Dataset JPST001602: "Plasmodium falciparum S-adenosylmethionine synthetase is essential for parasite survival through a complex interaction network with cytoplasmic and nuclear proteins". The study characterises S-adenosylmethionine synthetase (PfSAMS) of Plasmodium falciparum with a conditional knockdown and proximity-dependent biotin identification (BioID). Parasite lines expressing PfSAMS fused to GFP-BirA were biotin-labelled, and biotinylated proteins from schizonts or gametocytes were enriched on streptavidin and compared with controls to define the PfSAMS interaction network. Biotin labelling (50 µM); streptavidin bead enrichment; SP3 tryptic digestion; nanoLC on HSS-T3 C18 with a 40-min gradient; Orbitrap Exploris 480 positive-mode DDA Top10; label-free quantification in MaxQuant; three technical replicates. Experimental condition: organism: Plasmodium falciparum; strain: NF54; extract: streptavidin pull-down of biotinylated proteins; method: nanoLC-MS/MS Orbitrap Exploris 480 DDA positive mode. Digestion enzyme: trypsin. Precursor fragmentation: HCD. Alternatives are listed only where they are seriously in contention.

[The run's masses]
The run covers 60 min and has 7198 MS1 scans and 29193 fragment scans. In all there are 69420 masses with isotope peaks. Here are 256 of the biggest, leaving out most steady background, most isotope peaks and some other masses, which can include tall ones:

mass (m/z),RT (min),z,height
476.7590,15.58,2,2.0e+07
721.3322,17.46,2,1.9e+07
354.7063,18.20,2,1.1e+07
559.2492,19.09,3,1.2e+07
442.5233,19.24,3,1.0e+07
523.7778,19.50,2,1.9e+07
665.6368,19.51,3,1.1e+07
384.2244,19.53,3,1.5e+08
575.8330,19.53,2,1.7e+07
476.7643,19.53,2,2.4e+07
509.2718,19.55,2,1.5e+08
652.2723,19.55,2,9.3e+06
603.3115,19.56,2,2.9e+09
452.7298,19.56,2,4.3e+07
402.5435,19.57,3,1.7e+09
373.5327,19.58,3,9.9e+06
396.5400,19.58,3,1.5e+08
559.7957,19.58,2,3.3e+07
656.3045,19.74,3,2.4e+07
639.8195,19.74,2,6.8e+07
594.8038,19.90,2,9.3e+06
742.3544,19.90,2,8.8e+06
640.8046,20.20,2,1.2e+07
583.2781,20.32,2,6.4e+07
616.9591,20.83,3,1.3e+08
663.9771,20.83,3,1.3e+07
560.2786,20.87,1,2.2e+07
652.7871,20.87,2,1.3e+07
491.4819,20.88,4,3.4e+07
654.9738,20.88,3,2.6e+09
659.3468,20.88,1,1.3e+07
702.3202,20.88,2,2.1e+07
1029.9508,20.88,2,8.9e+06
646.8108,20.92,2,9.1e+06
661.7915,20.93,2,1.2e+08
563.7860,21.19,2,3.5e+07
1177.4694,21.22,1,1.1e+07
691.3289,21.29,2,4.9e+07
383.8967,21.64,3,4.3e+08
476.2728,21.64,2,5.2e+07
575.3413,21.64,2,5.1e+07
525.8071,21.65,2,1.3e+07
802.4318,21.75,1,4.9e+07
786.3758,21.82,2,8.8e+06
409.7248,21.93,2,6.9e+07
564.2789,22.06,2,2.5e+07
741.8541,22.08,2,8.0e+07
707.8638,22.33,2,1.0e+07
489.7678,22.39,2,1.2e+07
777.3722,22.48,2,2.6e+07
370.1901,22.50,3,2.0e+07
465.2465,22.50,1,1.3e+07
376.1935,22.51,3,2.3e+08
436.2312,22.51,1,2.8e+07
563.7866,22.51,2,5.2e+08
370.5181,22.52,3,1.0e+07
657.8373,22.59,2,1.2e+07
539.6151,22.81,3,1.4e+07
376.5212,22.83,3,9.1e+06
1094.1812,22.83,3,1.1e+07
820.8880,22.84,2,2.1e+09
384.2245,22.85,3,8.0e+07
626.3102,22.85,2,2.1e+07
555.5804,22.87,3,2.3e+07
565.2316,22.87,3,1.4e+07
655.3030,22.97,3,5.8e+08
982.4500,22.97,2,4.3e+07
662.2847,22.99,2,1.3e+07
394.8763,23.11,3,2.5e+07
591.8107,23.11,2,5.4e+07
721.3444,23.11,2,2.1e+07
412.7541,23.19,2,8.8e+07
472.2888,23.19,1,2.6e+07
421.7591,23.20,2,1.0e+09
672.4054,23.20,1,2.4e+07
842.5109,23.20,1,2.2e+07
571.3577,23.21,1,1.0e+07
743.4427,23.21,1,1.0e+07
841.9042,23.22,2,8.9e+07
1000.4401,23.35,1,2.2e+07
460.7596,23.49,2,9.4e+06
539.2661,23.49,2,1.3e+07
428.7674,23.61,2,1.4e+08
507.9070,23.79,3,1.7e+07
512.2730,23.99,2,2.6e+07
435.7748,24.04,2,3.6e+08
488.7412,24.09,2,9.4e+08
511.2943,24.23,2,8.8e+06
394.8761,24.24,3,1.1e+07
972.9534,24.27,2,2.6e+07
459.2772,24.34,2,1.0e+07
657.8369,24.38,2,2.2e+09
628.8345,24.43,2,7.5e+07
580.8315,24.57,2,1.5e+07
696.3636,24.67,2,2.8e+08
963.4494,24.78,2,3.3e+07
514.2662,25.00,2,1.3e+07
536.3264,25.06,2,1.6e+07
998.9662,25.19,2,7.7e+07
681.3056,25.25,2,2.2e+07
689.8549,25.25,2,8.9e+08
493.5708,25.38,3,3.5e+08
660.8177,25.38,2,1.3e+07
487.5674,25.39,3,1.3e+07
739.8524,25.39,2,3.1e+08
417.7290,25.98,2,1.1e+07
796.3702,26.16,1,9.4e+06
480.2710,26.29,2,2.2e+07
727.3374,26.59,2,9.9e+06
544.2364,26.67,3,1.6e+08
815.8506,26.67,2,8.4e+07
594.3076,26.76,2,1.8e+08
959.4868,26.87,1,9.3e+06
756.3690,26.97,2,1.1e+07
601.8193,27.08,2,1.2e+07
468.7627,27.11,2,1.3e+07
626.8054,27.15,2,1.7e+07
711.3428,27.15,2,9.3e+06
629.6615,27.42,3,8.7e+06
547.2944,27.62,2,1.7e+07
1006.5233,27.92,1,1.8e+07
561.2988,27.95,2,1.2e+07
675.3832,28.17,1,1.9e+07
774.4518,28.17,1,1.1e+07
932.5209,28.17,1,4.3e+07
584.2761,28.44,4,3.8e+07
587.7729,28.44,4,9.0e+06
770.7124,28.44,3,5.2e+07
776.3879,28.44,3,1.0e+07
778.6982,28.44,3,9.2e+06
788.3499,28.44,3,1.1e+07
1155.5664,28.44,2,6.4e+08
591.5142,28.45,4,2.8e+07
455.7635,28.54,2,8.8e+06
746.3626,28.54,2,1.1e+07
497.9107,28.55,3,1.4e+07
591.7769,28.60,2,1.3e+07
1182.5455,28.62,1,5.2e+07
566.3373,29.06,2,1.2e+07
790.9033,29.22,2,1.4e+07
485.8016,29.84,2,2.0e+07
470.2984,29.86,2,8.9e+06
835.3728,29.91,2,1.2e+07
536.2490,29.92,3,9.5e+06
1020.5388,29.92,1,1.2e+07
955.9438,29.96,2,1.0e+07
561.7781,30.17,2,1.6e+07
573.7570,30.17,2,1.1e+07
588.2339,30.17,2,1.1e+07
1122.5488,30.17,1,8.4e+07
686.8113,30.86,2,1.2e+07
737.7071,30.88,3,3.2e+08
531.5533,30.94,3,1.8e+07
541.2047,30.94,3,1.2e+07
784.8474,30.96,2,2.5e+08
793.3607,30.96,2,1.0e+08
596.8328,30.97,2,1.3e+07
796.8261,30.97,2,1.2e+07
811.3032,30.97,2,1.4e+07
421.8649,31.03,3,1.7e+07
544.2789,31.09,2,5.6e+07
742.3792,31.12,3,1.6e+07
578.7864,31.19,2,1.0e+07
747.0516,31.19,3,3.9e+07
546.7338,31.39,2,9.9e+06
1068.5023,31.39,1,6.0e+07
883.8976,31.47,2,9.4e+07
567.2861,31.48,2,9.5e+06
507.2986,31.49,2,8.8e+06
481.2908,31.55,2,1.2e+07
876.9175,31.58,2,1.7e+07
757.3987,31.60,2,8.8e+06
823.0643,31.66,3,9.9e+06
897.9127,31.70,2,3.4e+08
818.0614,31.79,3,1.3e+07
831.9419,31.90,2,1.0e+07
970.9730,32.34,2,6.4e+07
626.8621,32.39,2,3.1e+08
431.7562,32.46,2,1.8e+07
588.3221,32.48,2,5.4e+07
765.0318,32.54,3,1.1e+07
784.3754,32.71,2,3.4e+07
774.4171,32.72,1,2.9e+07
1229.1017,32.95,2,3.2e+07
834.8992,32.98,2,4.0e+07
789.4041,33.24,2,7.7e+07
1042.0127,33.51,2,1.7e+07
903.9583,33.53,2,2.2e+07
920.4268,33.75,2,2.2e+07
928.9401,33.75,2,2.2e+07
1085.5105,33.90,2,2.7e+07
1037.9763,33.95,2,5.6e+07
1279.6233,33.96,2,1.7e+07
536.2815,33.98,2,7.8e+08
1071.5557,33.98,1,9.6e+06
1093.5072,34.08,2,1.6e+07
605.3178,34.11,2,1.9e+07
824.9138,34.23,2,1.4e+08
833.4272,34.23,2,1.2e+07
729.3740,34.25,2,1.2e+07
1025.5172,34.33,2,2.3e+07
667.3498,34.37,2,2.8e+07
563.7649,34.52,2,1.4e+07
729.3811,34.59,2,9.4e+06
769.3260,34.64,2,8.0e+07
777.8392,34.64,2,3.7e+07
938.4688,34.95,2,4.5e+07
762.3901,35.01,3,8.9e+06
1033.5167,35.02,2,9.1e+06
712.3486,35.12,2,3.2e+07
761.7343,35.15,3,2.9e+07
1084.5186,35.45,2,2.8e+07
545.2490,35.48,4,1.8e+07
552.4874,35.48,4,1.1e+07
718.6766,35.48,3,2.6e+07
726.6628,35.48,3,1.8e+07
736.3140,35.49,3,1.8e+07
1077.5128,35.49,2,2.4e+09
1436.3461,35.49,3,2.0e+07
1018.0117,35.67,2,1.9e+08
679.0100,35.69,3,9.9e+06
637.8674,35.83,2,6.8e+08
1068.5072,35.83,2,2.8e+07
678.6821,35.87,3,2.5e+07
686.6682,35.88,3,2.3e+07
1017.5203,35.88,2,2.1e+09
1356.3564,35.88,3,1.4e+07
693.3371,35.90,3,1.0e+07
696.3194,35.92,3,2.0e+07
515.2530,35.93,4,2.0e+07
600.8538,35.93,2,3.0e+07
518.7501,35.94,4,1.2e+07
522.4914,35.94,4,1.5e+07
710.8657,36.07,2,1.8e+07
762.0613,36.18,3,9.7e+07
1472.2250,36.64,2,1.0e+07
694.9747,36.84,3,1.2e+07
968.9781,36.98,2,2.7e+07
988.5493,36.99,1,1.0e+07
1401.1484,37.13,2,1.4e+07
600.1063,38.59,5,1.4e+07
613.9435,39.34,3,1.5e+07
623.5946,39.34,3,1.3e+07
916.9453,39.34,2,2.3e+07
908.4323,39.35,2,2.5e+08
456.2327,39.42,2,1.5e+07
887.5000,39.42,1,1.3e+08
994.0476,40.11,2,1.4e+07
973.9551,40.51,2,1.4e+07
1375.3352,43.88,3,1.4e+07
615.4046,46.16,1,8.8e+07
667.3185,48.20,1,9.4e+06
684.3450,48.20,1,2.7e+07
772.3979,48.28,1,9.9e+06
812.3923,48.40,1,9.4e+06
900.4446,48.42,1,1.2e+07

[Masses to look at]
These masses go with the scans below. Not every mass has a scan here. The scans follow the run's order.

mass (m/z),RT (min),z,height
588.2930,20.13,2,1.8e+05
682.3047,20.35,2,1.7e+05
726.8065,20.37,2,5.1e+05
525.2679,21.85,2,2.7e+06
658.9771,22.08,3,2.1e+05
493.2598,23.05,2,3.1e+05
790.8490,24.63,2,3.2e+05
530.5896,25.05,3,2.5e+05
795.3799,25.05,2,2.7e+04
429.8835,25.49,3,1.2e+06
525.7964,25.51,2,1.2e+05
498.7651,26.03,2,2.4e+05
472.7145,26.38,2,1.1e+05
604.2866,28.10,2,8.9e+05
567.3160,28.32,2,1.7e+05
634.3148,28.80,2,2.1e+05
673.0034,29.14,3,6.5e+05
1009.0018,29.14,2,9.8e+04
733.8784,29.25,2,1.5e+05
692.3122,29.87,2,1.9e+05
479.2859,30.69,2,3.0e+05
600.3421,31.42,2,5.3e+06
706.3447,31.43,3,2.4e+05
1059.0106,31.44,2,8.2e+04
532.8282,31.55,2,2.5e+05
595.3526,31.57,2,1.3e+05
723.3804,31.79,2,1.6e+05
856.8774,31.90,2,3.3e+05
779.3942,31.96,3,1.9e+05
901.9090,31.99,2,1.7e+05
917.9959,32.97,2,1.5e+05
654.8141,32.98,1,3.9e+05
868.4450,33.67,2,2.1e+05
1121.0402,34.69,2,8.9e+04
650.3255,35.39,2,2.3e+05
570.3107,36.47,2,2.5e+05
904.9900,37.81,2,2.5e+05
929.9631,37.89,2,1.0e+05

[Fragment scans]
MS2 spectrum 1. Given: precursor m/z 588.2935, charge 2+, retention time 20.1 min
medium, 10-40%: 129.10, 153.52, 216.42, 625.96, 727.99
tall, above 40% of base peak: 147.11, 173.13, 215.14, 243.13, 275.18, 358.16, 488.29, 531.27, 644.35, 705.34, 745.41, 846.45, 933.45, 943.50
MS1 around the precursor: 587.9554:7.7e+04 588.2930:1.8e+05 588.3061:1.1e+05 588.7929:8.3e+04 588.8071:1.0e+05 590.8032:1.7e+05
Peptide: LEDLDESVQK [secure]
Fragment assignments: 129.10 -> y1-H2O, 147.11 -> y1, 215.14 -> a2, 243.13 -> b2, 275.18 -> y2, 358.16 -> b3, 705.34 -> y6, 933.45 -> y8

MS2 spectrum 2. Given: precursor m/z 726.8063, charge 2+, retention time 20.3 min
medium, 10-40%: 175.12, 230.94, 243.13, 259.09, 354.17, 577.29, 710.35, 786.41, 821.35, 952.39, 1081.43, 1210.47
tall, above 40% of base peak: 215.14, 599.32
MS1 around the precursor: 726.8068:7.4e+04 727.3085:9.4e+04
Peptide: ELEEMDESDVEK [probable]
Fragment assignments: 215.14 -> a2, 243.13 -> b2, 259.09 -> int(EE), 354.17 -> b3-H2O, 577.29 -> y5, 821.35 -> y7, 952.39 -> y8, 1081.43 -> y9, 1210.47 -> y10

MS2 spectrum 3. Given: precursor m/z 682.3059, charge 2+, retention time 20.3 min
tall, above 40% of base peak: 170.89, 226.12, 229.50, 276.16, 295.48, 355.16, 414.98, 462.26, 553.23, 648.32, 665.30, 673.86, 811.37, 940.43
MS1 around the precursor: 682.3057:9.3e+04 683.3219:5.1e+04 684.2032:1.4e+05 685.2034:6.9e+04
Peptide: (-17.03)-QSPQEYGESVEK [probable]
Fragment assignments: 226.12 -> int(PQ), 276.16 -> y2, 355.16 -> int(PQE), 462.26 -> y4, 553.23 -> b5, 648.32 -> y6, 811.37 -> y7, 940.43 -> y8

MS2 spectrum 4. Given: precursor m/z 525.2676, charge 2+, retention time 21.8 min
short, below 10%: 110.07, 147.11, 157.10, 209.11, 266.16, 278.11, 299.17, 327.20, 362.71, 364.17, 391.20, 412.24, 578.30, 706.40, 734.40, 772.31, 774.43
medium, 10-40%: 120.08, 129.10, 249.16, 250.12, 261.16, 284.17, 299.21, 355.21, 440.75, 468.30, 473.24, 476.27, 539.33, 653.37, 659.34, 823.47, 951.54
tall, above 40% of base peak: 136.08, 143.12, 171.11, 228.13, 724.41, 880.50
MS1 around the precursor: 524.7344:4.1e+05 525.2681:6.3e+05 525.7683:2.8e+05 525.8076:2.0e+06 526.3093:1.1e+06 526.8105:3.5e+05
Peptide: NYLSVPDNK [favoured]
Fragment assignments: 129.10 -> y1-H2O, 136.08 -> immonium Y, 147.11 -> y1, 250.12 -> a2, 261.16 -> y2, 278.11 -> b2, 391.20 -> b3, 473.24 -> y4, 659.34 -> y6

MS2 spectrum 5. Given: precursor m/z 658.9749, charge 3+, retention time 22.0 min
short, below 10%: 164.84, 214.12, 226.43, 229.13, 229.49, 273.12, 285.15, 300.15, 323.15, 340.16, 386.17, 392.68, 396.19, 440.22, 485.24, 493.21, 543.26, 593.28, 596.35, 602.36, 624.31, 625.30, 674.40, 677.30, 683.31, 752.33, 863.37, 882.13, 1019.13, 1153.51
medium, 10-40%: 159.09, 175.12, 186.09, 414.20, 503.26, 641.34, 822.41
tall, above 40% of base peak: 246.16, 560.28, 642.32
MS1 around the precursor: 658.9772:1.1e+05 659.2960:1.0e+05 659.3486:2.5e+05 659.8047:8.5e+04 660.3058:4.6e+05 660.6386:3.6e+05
Peptide: unknown

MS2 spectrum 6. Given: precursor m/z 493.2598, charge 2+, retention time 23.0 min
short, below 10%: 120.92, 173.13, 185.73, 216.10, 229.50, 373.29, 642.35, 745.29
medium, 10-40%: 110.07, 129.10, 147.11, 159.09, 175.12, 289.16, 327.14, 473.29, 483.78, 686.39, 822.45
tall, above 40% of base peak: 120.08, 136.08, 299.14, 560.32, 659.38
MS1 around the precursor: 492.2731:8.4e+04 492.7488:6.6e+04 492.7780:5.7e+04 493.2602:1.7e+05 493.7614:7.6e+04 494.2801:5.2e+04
Peptide: YYVSLANR [secure]
Fragment assignments: 136.08 -> immonium Y, 175.12 -> y1, 289.16 -> y2, 299.14 -> a2, 327.14 -> b2, 473.29 -> y4, 560.32 -> y5, 659.38 -> y6, 822.45 -> y7

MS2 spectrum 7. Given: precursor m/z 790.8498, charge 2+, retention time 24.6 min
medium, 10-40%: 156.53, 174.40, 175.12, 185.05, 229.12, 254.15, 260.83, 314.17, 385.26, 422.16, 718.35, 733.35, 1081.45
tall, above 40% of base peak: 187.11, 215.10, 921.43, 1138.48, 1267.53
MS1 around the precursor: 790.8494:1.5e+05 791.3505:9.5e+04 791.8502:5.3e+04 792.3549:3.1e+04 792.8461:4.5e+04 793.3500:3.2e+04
Peptide: DVVEGC(+57.02)STGMC(+57.02)PLR [secure]
Fragment assignments: 175.12 -> y1, 187.11 -> a2, 215.10 -> b2, 229.12 -> int(VE), 314.17 -> b3, 385.26 -> y3, 733.35 -> y6, 921.43 -> y8, 1081.45 -> y9, 1138.48 -> y10, 1267.53 -> y11

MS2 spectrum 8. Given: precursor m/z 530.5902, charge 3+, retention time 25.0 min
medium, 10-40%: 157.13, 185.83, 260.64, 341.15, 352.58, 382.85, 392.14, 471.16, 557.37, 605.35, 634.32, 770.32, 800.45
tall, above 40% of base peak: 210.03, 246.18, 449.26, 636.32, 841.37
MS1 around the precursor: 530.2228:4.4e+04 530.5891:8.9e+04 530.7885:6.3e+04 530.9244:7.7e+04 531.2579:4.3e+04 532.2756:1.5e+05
Peptide: SMHDIGEALSSTDVK [probable]
Fragment assignments: 246.18 -> y2, 471.16 -> b4, 636.32 -> y6, 770.32 -> b7, 841.37 -> b8

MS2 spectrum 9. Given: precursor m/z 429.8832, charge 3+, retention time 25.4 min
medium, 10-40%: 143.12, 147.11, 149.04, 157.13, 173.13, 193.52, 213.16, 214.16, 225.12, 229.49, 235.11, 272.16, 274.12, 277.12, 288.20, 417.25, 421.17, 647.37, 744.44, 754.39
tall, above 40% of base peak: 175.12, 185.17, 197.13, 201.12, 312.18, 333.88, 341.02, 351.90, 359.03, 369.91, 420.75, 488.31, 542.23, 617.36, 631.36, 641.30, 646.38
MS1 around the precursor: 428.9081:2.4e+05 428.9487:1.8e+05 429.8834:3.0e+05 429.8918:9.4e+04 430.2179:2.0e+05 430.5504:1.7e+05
Peptide: unknown

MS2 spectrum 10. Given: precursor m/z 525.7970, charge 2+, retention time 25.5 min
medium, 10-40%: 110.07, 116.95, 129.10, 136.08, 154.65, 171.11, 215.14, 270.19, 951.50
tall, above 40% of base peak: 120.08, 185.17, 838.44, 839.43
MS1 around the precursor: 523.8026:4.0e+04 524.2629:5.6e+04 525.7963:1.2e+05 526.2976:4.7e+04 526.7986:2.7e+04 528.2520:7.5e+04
Peptide: VIGDYDIKK [favoured]
Fragment assignments: 129.10 -> y1-H2O, 136.08 -> immonium Y, 171.11 -> int(IG), 185.17 -> a2, 270.19 -> b3, 838.44 -> y7, 951.50 -> y8

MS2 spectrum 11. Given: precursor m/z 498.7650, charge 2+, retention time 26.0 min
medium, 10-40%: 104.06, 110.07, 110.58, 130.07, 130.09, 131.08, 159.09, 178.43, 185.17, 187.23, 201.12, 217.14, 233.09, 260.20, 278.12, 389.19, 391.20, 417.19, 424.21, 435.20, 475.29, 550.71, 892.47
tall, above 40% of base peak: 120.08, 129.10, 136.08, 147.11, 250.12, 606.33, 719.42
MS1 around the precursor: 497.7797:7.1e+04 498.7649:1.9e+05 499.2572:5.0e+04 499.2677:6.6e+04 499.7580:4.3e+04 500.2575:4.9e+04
Peptide: NYLMSQLK [secure]
Fragment assignments: 129.10 -> y1-H2O, 130.09 -> y1-NH3, 136.08 -> immonium Y, 147.11 -> y1, 250.12 -> a2, 260.20 -> y2, 278.12 -> b2, 391.20 -> b3, 475.29 -> y4, 606.33 -> y5, 719.42 -> y6

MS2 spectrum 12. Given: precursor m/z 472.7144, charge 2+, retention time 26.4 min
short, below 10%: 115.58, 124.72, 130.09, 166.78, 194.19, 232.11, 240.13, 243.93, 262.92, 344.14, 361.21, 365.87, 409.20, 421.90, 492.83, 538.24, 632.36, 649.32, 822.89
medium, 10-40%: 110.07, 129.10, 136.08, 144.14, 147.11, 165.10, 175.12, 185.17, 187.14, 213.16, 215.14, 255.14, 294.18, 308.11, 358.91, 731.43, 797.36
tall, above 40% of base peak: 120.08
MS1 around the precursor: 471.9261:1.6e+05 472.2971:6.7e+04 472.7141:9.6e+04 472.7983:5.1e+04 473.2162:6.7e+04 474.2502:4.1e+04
Peptide: FC(+57.02)VEDFK [secure]
Fragment assignments: 120.08 -> immonium F, 129.10 -> y1-H2O, 130.09 -> y1-NH3, 147.11 -> y1, 294.18 -> y2, 308.11 -> b2, 344.14 -> int(VED), 409.20 -> y3, 538.24 -> y4, 797.36 -> y6

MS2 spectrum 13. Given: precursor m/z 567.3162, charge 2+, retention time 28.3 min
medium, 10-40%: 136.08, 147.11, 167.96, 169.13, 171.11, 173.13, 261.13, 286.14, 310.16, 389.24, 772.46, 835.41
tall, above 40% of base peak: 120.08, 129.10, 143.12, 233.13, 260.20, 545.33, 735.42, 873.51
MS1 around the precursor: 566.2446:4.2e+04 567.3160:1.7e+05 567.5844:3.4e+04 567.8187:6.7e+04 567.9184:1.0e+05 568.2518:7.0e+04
Peptide: M(+15.99)LTNIGVELK [secure]
Fragment assignments: 129.10 -> y1-H2O, 143.12 -> int(IG-CO), 147.11 -> y1, 171.11 -> int(IG), 233.13 -> a2, 260.20 -> y2, 261.13 -> b2, 286.14 -> int(GVE), 389.24 -> y3, 545.33 -> y5, 772.46 -> y7, 873.51 -> y8

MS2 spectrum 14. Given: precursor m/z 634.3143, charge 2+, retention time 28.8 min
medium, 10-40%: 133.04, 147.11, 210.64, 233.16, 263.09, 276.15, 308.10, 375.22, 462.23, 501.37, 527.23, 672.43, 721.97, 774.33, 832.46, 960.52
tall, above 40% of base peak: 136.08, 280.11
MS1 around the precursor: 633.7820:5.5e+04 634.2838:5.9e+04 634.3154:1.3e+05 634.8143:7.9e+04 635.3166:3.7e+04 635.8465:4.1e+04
Peptide: C(+57.02)FQC(+57.02)ALLVEK [secure]
Fragment assignments: 133.04 -> a1, 147.11 -> y1, 276.15 -> y2, 280.11 -> a2, 308.10 -> b2, 375.22 -> y3, 672.43 -> y6, 832.46 -> y7, 960.52 -> y8

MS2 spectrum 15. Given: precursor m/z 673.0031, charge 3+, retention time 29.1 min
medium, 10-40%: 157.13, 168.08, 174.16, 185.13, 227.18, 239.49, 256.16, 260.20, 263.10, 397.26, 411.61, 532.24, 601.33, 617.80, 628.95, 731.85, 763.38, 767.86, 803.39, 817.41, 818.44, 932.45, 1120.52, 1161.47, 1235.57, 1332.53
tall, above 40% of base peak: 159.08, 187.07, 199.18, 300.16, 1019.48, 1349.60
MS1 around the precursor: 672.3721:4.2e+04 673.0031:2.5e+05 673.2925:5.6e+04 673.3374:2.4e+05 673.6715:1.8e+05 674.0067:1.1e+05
Peptide: GEIIAALDNTSDQEYHIK [secure]
Fragment assignments: 157.13 -> int(IA-CO), 159.08 -> a2, 185.13 -> int(IA), 187.07 -> b2, 199.18 -> int(II-CO), 227.18 -> int(II), 256.16 -> int(IAA), 260.20 -> y2, 300.16 -> b3, 397.26 -> y3, 731.85 -> y12^2, 817.41 -> y6, 932.45 -> y7, 1019.48 -> y8, 1120.52 -> y9, 1349.60 -> y11

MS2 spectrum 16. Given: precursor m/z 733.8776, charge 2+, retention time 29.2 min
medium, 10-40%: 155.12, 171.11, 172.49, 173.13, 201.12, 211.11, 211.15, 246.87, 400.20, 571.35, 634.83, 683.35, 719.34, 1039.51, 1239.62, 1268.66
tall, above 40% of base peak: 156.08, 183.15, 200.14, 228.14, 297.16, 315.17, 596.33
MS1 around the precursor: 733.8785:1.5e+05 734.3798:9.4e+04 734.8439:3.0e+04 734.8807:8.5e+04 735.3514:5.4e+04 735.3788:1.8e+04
Peptide: NLSLNQNSPVLMH [secure]
Fragment assignments: 156.08 -> y1, 173.13 -> int(LS-CO), 200.14 -> a2, 201.12 -> int(LS), 211.11 -> b2-NH3, 228.14 -> b2, 297.16 -> b3-H2O, 315.17 -> b3, 400.20 -> y3, 596.33 -> y5, 683.35 -> y6, 1039.51 -> y9, 1239.62 -> y11

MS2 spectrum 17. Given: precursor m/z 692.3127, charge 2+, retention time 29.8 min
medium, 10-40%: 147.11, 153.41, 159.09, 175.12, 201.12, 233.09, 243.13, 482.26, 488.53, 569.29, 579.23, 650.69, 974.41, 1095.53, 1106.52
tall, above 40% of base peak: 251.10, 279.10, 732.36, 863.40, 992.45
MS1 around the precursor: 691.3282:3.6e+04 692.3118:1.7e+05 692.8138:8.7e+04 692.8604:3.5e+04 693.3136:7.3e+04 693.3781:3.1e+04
Peptide: YDIEMYSSTFK [secure]
Fragment assignments: 147.11 -> y1, 243.13 -> int(IE), 251.10 -> a2, 279.10 -> b2, 482.26 -> y4, 569.29 -> y5, 732.36 -> y6, 863.40 -> y7, 992.45 -> y8

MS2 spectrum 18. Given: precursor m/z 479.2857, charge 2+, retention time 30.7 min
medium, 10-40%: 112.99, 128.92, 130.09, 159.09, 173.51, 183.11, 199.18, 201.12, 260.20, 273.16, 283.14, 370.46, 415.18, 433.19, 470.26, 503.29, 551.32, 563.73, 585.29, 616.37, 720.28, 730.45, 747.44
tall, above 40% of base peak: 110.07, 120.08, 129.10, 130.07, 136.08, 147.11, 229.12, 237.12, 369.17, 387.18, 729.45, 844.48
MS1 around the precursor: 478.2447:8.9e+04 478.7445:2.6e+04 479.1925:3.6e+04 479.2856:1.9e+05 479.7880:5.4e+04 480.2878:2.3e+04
Peptide: IDLLNELK [favoured]; alternatively IDLINEIK [outside chance]
These differ only by I and L, which have the same mass.
Fragment assignments under the best match: 129.10 -> y1-H2O, 130.09 -> y1-NH3, 147.11 -> y1, 201.12 -> a2, 229.12 -> b2, 260.20 -> y2, 470.26 -> int(LLNE), 503.29 -> y4, 551.32 -> b5-H2O, 616.37 -> y5, 729.45 -> y6, 844.48 -> y7

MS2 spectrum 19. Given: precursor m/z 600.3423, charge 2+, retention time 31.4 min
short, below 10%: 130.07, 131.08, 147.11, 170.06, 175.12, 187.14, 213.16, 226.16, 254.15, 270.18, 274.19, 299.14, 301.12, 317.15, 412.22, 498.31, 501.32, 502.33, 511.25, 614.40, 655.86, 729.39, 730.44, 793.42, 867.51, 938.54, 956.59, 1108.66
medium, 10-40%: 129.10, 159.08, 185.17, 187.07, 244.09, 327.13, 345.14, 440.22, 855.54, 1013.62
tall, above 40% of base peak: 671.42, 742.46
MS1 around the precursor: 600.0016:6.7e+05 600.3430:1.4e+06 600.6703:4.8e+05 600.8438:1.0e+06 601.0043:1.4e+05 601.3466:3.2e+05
Peptide: DAGTIAGLNIVR [probable]
Fragment assignments: 159.08 -> a2, 175.12 -> y1, 185.17 -> int(IV-CO), 187.07 -> b2, 213.16 -> int(IV), 244.09 -> b3, 274.19 -> y2, 317.15 -> a4, 327.13 -> b4-H2O, 345.14 -> b4, 440.22 -> b5-H2O, 498.31 -> y10-H2O^2, 501.32 -> y4, 511.25 -> b6-H2O, 614.40 -> y5, 671.42 -> y6, 742.46 -> y7, 855.54 -> y8, 956.59 -> y9, 1013.62 -> y10

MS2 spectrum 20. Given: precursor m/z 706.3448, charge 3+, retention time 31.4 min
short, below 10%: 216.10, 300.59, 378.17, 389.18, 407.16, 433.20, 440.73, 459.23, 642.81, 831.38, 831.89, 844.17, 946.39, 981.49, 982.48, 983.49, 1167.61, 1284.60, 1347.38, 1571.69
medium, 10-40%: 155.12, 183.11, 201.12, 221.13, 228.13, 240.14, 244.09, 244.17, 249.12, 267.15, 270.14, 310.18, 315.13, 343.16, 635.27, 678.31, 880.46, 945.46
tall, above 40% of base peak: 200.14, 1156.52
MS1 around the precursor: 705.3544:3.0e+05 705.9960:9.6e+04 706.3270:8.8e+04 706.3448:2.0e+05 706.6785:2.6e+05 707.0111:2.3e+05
Peptide: NIDITFEKPLEYNDDYK [probable]
Fragment assignments: 200.14 -> a2, 221.13 -> int(TF-CO), 228.13 -> b2, 249.12 -> int(TF), 310.18 -> y2, 343.16 -> b3, 378.17 -> int(TFE), 407.16 -> int(EYN), 642.81 -> y10^2, 831.38 -> y13^2, 831.89 -> y13^2 iso1, 945.46 -> y15^2, 946.39 -> y7, 1156.52 -> y9, 1284.60 -> y10

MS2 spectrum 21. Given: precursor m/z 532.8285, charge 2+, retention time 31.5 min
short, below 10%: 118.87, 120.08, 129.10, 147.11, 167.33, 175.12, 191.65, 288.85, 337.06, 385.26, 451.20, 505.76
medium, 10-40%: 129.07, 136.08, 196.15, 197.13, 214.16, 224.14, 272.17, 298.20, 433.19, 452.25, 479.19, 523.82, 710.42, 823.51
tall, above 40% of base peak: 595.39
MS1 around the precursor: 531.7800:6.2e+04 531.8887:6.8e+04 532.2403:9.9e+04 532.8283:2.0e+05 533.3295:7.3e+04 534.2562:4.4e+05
Peptide: QIIDPIIPR [secure]
Fragment assignments: 175.12 -> y1, 214.16 -> a2, 224.14 -> b2-H2O, 272.17 -> y2, 298.20 -> y5^2, 385.26 -> y3, 452.25 -> b4-H2O, 523.82 -> precursor-H2O^2, 595.39 -> y5, 710.42 -> y6, 823.51 -> y7

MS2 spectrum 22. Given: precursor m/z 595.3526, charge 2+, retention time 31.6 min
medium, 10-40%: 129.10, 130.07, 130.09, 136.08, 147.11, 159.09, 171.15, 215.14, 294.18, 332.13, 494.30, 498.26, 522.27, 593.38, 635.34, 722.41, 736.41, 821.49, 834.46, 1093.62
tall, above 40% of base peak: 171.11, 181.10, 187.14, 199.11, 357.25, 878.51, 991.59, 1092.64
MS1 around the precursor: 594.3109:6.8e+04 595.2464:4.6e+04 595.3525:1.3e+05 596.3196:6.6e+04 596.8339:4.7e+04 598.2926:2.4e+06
Peptide: PTLGVEVHPLK [secure]
Fragment assignments: 129.10 -> y1-H2O, 130.09 -> y1-NH3, 147.11 -> y1, 171.11 -> a2, 181.10 -> b2-H2O, 187.14 -> int(TL-CO), 199.11 -> b2, 215.14 -> int(TL), 294.18 -> b3-H2O, 357.25 -> y3, 494.30 -> y4, 593.38 -> y5, 722.41 -> y6, 821.49 -> y7, 878.51 -> y8, 991.59 -> y9, 1092.64 -> y10

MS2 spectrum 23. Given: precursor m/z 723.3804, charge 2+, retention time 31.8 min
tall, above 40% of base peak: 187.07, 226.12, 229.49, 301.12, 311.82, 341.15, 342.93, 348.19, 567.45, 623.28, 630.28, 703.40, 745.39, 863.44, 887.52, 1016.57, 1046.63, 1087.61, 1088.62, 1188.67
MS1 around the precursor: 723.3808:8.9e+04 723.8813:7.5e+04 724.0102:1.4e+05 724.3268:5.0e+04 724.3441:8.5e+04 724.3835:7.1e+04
Peptide: ADATAEAIEIISNK [secure]
Fragment assignments: 187.07 -> b2, 341.15 -> b4-H2O, 348.19 -> y3, 630.28 -> b7, 703.40 -> y6, 887.52 -> y8, 1016.57 -> y9, 1087.61 -> y10, 1088.62 -> y10 iso1, 1188.67 -> y11

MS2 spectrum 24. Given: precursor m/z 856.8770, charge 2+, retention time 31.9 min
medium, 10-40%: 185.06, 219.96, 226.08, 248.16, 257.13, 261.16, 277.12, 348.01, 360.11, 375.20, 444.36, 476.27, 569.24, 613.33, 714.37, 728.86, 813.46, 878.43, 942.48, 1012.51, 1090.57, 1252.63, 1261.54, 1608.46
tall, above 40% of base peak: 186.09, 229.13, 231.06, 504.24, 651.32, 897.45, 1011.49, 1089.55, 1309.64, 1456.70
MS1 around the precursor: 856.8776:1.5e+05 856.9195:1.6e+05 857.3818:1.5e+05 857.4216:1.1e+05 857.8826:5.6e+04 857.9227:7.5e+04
Peptide: DDEDNLNFVFENNK [secure]
Fragment assignments: 231.06 -> b2, 261.16 -> y2, 360.11 -> b3, 375.20 -> y3, 504.24 -> y4, 651.32 -> y5, 897.45 -> y7, 1011.49 -> y8

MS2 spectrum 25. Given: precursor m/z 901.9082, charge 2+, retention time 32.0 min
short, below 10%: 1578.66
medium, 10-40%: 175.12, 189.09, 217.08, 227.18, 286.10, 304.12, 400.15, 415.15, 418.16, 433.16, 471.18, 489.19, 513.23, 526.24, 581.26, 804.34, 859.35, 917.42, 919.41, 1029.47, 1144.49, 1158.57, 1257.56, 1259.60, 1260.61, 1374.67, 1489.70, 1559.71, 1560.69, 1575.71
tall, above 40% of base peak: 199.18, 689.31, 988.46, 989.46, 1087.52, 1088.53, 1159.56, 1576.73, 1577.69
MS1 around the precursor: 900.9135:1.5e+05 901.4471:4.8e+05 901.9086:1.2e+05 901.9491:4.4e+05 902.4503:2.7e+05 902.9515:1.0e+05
Peptide: TDSEILDGLDYSEMSK [secure]
Fragment assignments: 189.09 -> a2, 217.08 -> b2, 286.10 -> b3-H2O, 304.12 -> b3, 415.15 -> b4-H2O, 433.16 -> b4, 581.26 -> y5, 859.35 -> y7, 1029.47 -> y9, 1144.49 -> y10, 1257.56 -> y11
Apparently also in the isolation window: IISDNTAVALDYGMYR, 2+, precursor 901.45. Ions: 175.12 -> y1, 227.18 -> b2, 689.31 -> y5, 804.34 -> y6, 917.42 -> y7, 988.46 -> y8, 1158.57 -> y10, 1575.71 -> y14

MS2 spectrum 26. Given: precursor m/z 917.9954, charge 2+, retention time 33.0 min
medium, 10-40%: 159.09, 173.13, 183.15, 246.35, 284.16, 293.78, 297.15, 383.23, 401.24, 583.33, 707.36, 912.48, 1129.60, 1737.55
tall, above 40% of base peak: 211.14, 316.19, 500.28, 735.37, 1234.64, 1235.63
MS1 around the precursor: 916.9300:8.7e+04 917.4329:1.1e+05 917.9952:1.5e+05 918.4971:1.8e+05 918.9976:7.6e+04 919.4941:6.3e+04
Peptide: VTTVVTPPQPDVTPSPLS [probable]
Fragment assignments: 173.13 -> a2, 183.15 -> int(PL-CO), 211.14 -> int(PL), 284.16 -> b3-H2O, 316.19 -> y3, 383.23 -> b4-H2O, 401.24 -> b4, 500.28 -> y5, 912.48 -> y9, 1234.64 -> b12

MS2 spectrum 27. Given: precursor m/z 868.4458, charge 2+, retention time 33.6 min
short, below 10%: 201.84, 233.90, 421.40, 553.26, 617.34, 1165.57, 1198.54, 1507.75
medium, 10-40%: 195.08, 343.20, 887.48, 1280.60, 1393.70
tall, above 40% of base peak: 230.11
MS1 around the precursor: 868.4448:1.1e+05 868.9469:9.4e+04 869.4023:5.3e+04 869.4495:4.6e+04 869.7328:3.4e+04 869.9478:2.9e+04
Peptide: TQIIDYDGNVIEDLK [probable]
Fragment assignments: 230.11 -> b2, 343.20 -> b3, 617.34 -> y5, 887.48 -> y8, 1165.57 -> y10, 1280.60 -> y11, 1393.70 -> y12

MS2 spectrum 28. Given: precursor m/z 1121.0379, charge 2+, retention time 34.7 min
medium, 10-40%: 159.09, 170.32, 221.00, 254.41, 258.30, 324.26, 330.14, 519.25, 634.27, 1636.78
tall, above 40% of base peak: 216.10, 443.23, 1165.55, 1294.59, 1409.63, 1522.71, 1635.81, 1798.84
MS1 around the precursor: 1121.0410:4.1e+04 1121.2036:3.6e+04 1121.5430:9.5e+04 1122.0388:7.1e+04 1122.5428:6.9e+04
Peptide: NTNIYLIDEPSAYLDSEQR [secure]
Fragment assignments: 216.10 -> b2, 330.14 -> b3, 443.23 -> b4, 519.25 -> y4, 634.27 -> y5, 1165.55 -> y10, 1294.59 -> y11, 1409.63 -> y12, 1522.71 -> y13, 1635.81 -> y14, 1798.84 -> y15

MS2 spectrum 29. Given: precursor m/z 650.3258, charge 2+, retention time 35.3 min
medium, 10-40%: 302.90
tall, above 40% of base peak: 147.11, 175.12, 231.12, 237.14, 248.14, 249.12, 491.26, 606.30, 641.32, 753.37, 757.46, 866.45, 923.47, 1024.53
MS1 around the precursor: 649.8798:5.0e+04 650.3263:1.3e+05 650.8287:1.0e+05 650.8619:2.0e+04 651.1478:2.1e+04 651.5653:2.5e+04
Peptide: QFTGLFDC(+57.02)LAK [secure]
Fragment assignments: 147.11 -> y1, 248.14 -> a2, 491.26 -> y4, 606.30 -> y5, 641.32 -> precursor-H2O^2, 753.37 -> y6, 866.45 -> y7, 923.47 -> y8, 1024.53 -> y9

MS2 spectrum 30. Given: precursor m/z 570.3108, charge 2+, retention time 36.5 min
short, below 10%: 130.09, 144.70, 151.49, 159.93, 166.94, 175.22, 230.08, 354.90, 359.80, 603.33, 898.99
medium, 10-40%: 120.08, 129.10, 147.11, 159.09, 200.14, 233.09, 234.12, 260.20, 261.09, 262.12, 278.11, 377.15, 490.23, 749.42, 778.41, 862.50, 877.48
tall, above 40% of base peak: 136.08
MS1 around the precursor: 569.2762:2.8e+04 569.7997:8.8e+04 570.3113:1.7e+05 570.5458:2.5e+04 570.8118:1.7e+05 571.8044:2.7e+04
Peptide: YNIFNDIIK [secure]
Fragment assignments: 120.08 -> immonium F, 129.10 -> y1-H2O, 130.09 -> y1-NH3, 136.08 -> immonium Y, 147.11 -> y1, 230.08 -> int(ND), 234.12 -> int(FN-CO), 260.20 -> y2, 261.09 -> b2-NH3, 262.12 -> int(FN), 278.11 -> b2, 377.15 -> int(FND), 490.23 -> int(IFND), 749.42 -> y6, 862.50 -> y7

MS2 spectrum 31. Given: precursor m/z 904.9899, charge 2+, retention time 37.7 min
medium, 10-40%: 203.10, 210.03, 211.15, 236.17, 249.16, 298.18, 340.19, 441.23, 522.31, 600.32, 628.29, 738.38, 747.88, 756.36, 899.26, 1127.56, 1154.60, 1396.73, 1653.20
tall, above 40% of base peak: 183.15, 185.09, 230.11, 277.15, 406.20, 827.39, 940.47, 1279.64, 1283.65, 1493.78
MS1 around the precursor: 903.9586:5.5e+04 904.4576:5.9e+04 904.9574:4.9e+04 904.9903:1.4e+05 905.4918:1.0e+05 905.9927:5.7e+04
Peptide: TTIPIETLLAQGSYSSK [secure]
Fragment assignments: 183.15 -> int(IP-CO), 185.09 -> b2-H2O, 203.10 -> b2, 211.15 -> int(IP), 298.18 -> b3-H2O, 340.19 -> int(PIE), 441.23 -> int(PIET), 628.29 -> y6, 738.38 -> y14-H2O^2, 756.36 -> y7, 827.39 -> y8, 940.47 -> y9, 1154.60 -> y11, 1283.65 -> y12, 1396.73 -> y13, 1493.78 -> y14

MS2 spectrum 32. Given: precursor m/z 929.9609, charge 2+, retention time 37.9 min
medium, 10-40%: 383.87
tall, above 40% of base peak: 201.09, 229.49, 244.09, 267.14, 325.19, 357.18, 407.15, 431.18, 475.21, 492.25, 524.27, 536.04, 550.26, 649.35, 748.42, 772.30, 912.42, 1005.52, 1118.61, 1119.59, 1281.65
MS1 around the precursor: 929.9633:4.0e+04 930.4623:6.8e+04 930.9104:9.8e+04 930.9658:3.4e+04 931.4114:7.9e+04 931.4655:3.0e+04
Peptide: SDLDFYLEQVSSGIGTK [probable]
Fragment assignments: 357.18 -> int(EQV), 431.18 -> b4, 649.35 -> y7, 748.42 -> y8, 1005.52 -> y10, 1118.61 -> y11

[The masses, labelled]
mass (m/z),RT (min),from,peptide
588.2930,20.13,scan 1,LEDLDESVQK
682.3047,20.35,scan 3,(-17.03)-QSPQEYGESVEK
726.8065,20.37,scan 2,ELEEMDESDVEK
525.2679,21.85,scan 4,NYLSVPDNK (uncertain)
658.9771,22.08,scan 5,unlabelled
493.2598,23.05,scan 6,YYVSLANR
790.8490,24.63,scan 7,DVVEGC(+57.02)STGMC(+57.02)PLR
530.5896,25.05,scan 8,SMHDIGEALSSTDVK
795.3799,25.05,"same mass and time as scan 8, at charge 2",SMHDIGEALSSTDVK
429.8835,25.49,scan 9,unlabelled
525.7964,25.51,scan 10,VIGDYDIKK (uncertain)
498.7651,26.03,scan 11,NYLMSQLK
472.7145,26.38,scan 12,FC(+57.02)VEDFK
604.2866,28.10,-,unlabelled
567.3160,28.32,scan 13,M(+15.99)LTNIGVELK
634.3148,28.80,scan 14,C(+57.02)FQC(+57.02)ALLVEK
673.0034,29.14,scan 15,GEIIAALDNTSDQEYHIK
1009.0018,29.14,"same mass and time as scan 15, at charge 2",GEIIAALDNTSDQEYHIK
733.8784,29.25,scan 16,NLSLNQNSPVLMH
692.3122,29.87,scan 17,YDIEMYSSTFK
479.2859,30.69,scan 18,IDLLNELK (I or L uncertain)
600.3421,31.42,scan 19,DAGTIAGLNIVR
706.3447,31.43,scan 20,NIDITFEKPLEYNDDYK
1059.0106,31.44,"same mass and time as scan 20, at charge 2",NIDITFEKPLEYNDDYK
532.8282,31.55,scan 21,QIIDPIIPR
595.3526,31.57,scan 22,PTLGVEVHPLK
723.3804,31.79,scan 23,ADATAEAIEIISNK
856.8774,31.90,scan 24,DDEDNLNFVFENNK
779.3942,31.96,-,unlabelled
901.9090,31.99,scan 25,TDSEILDGLDYSEMSK
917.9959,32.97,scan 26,VTTVVTPPQPDVTPSPLS
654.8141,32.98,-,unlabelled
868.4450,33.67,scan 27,TQIIDYDGNVIEDLK
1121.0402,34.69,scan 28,NTNIYLIDEPSAYLDSEQR
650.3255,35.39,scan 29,QFTGLFDC(+57.02)LAK
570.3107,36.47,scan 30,YNIFNDIIK
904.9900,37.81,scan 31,TTIPIETLLAQGSYSSK
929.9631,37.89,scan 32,SDLDFYLEQVSSGIGTK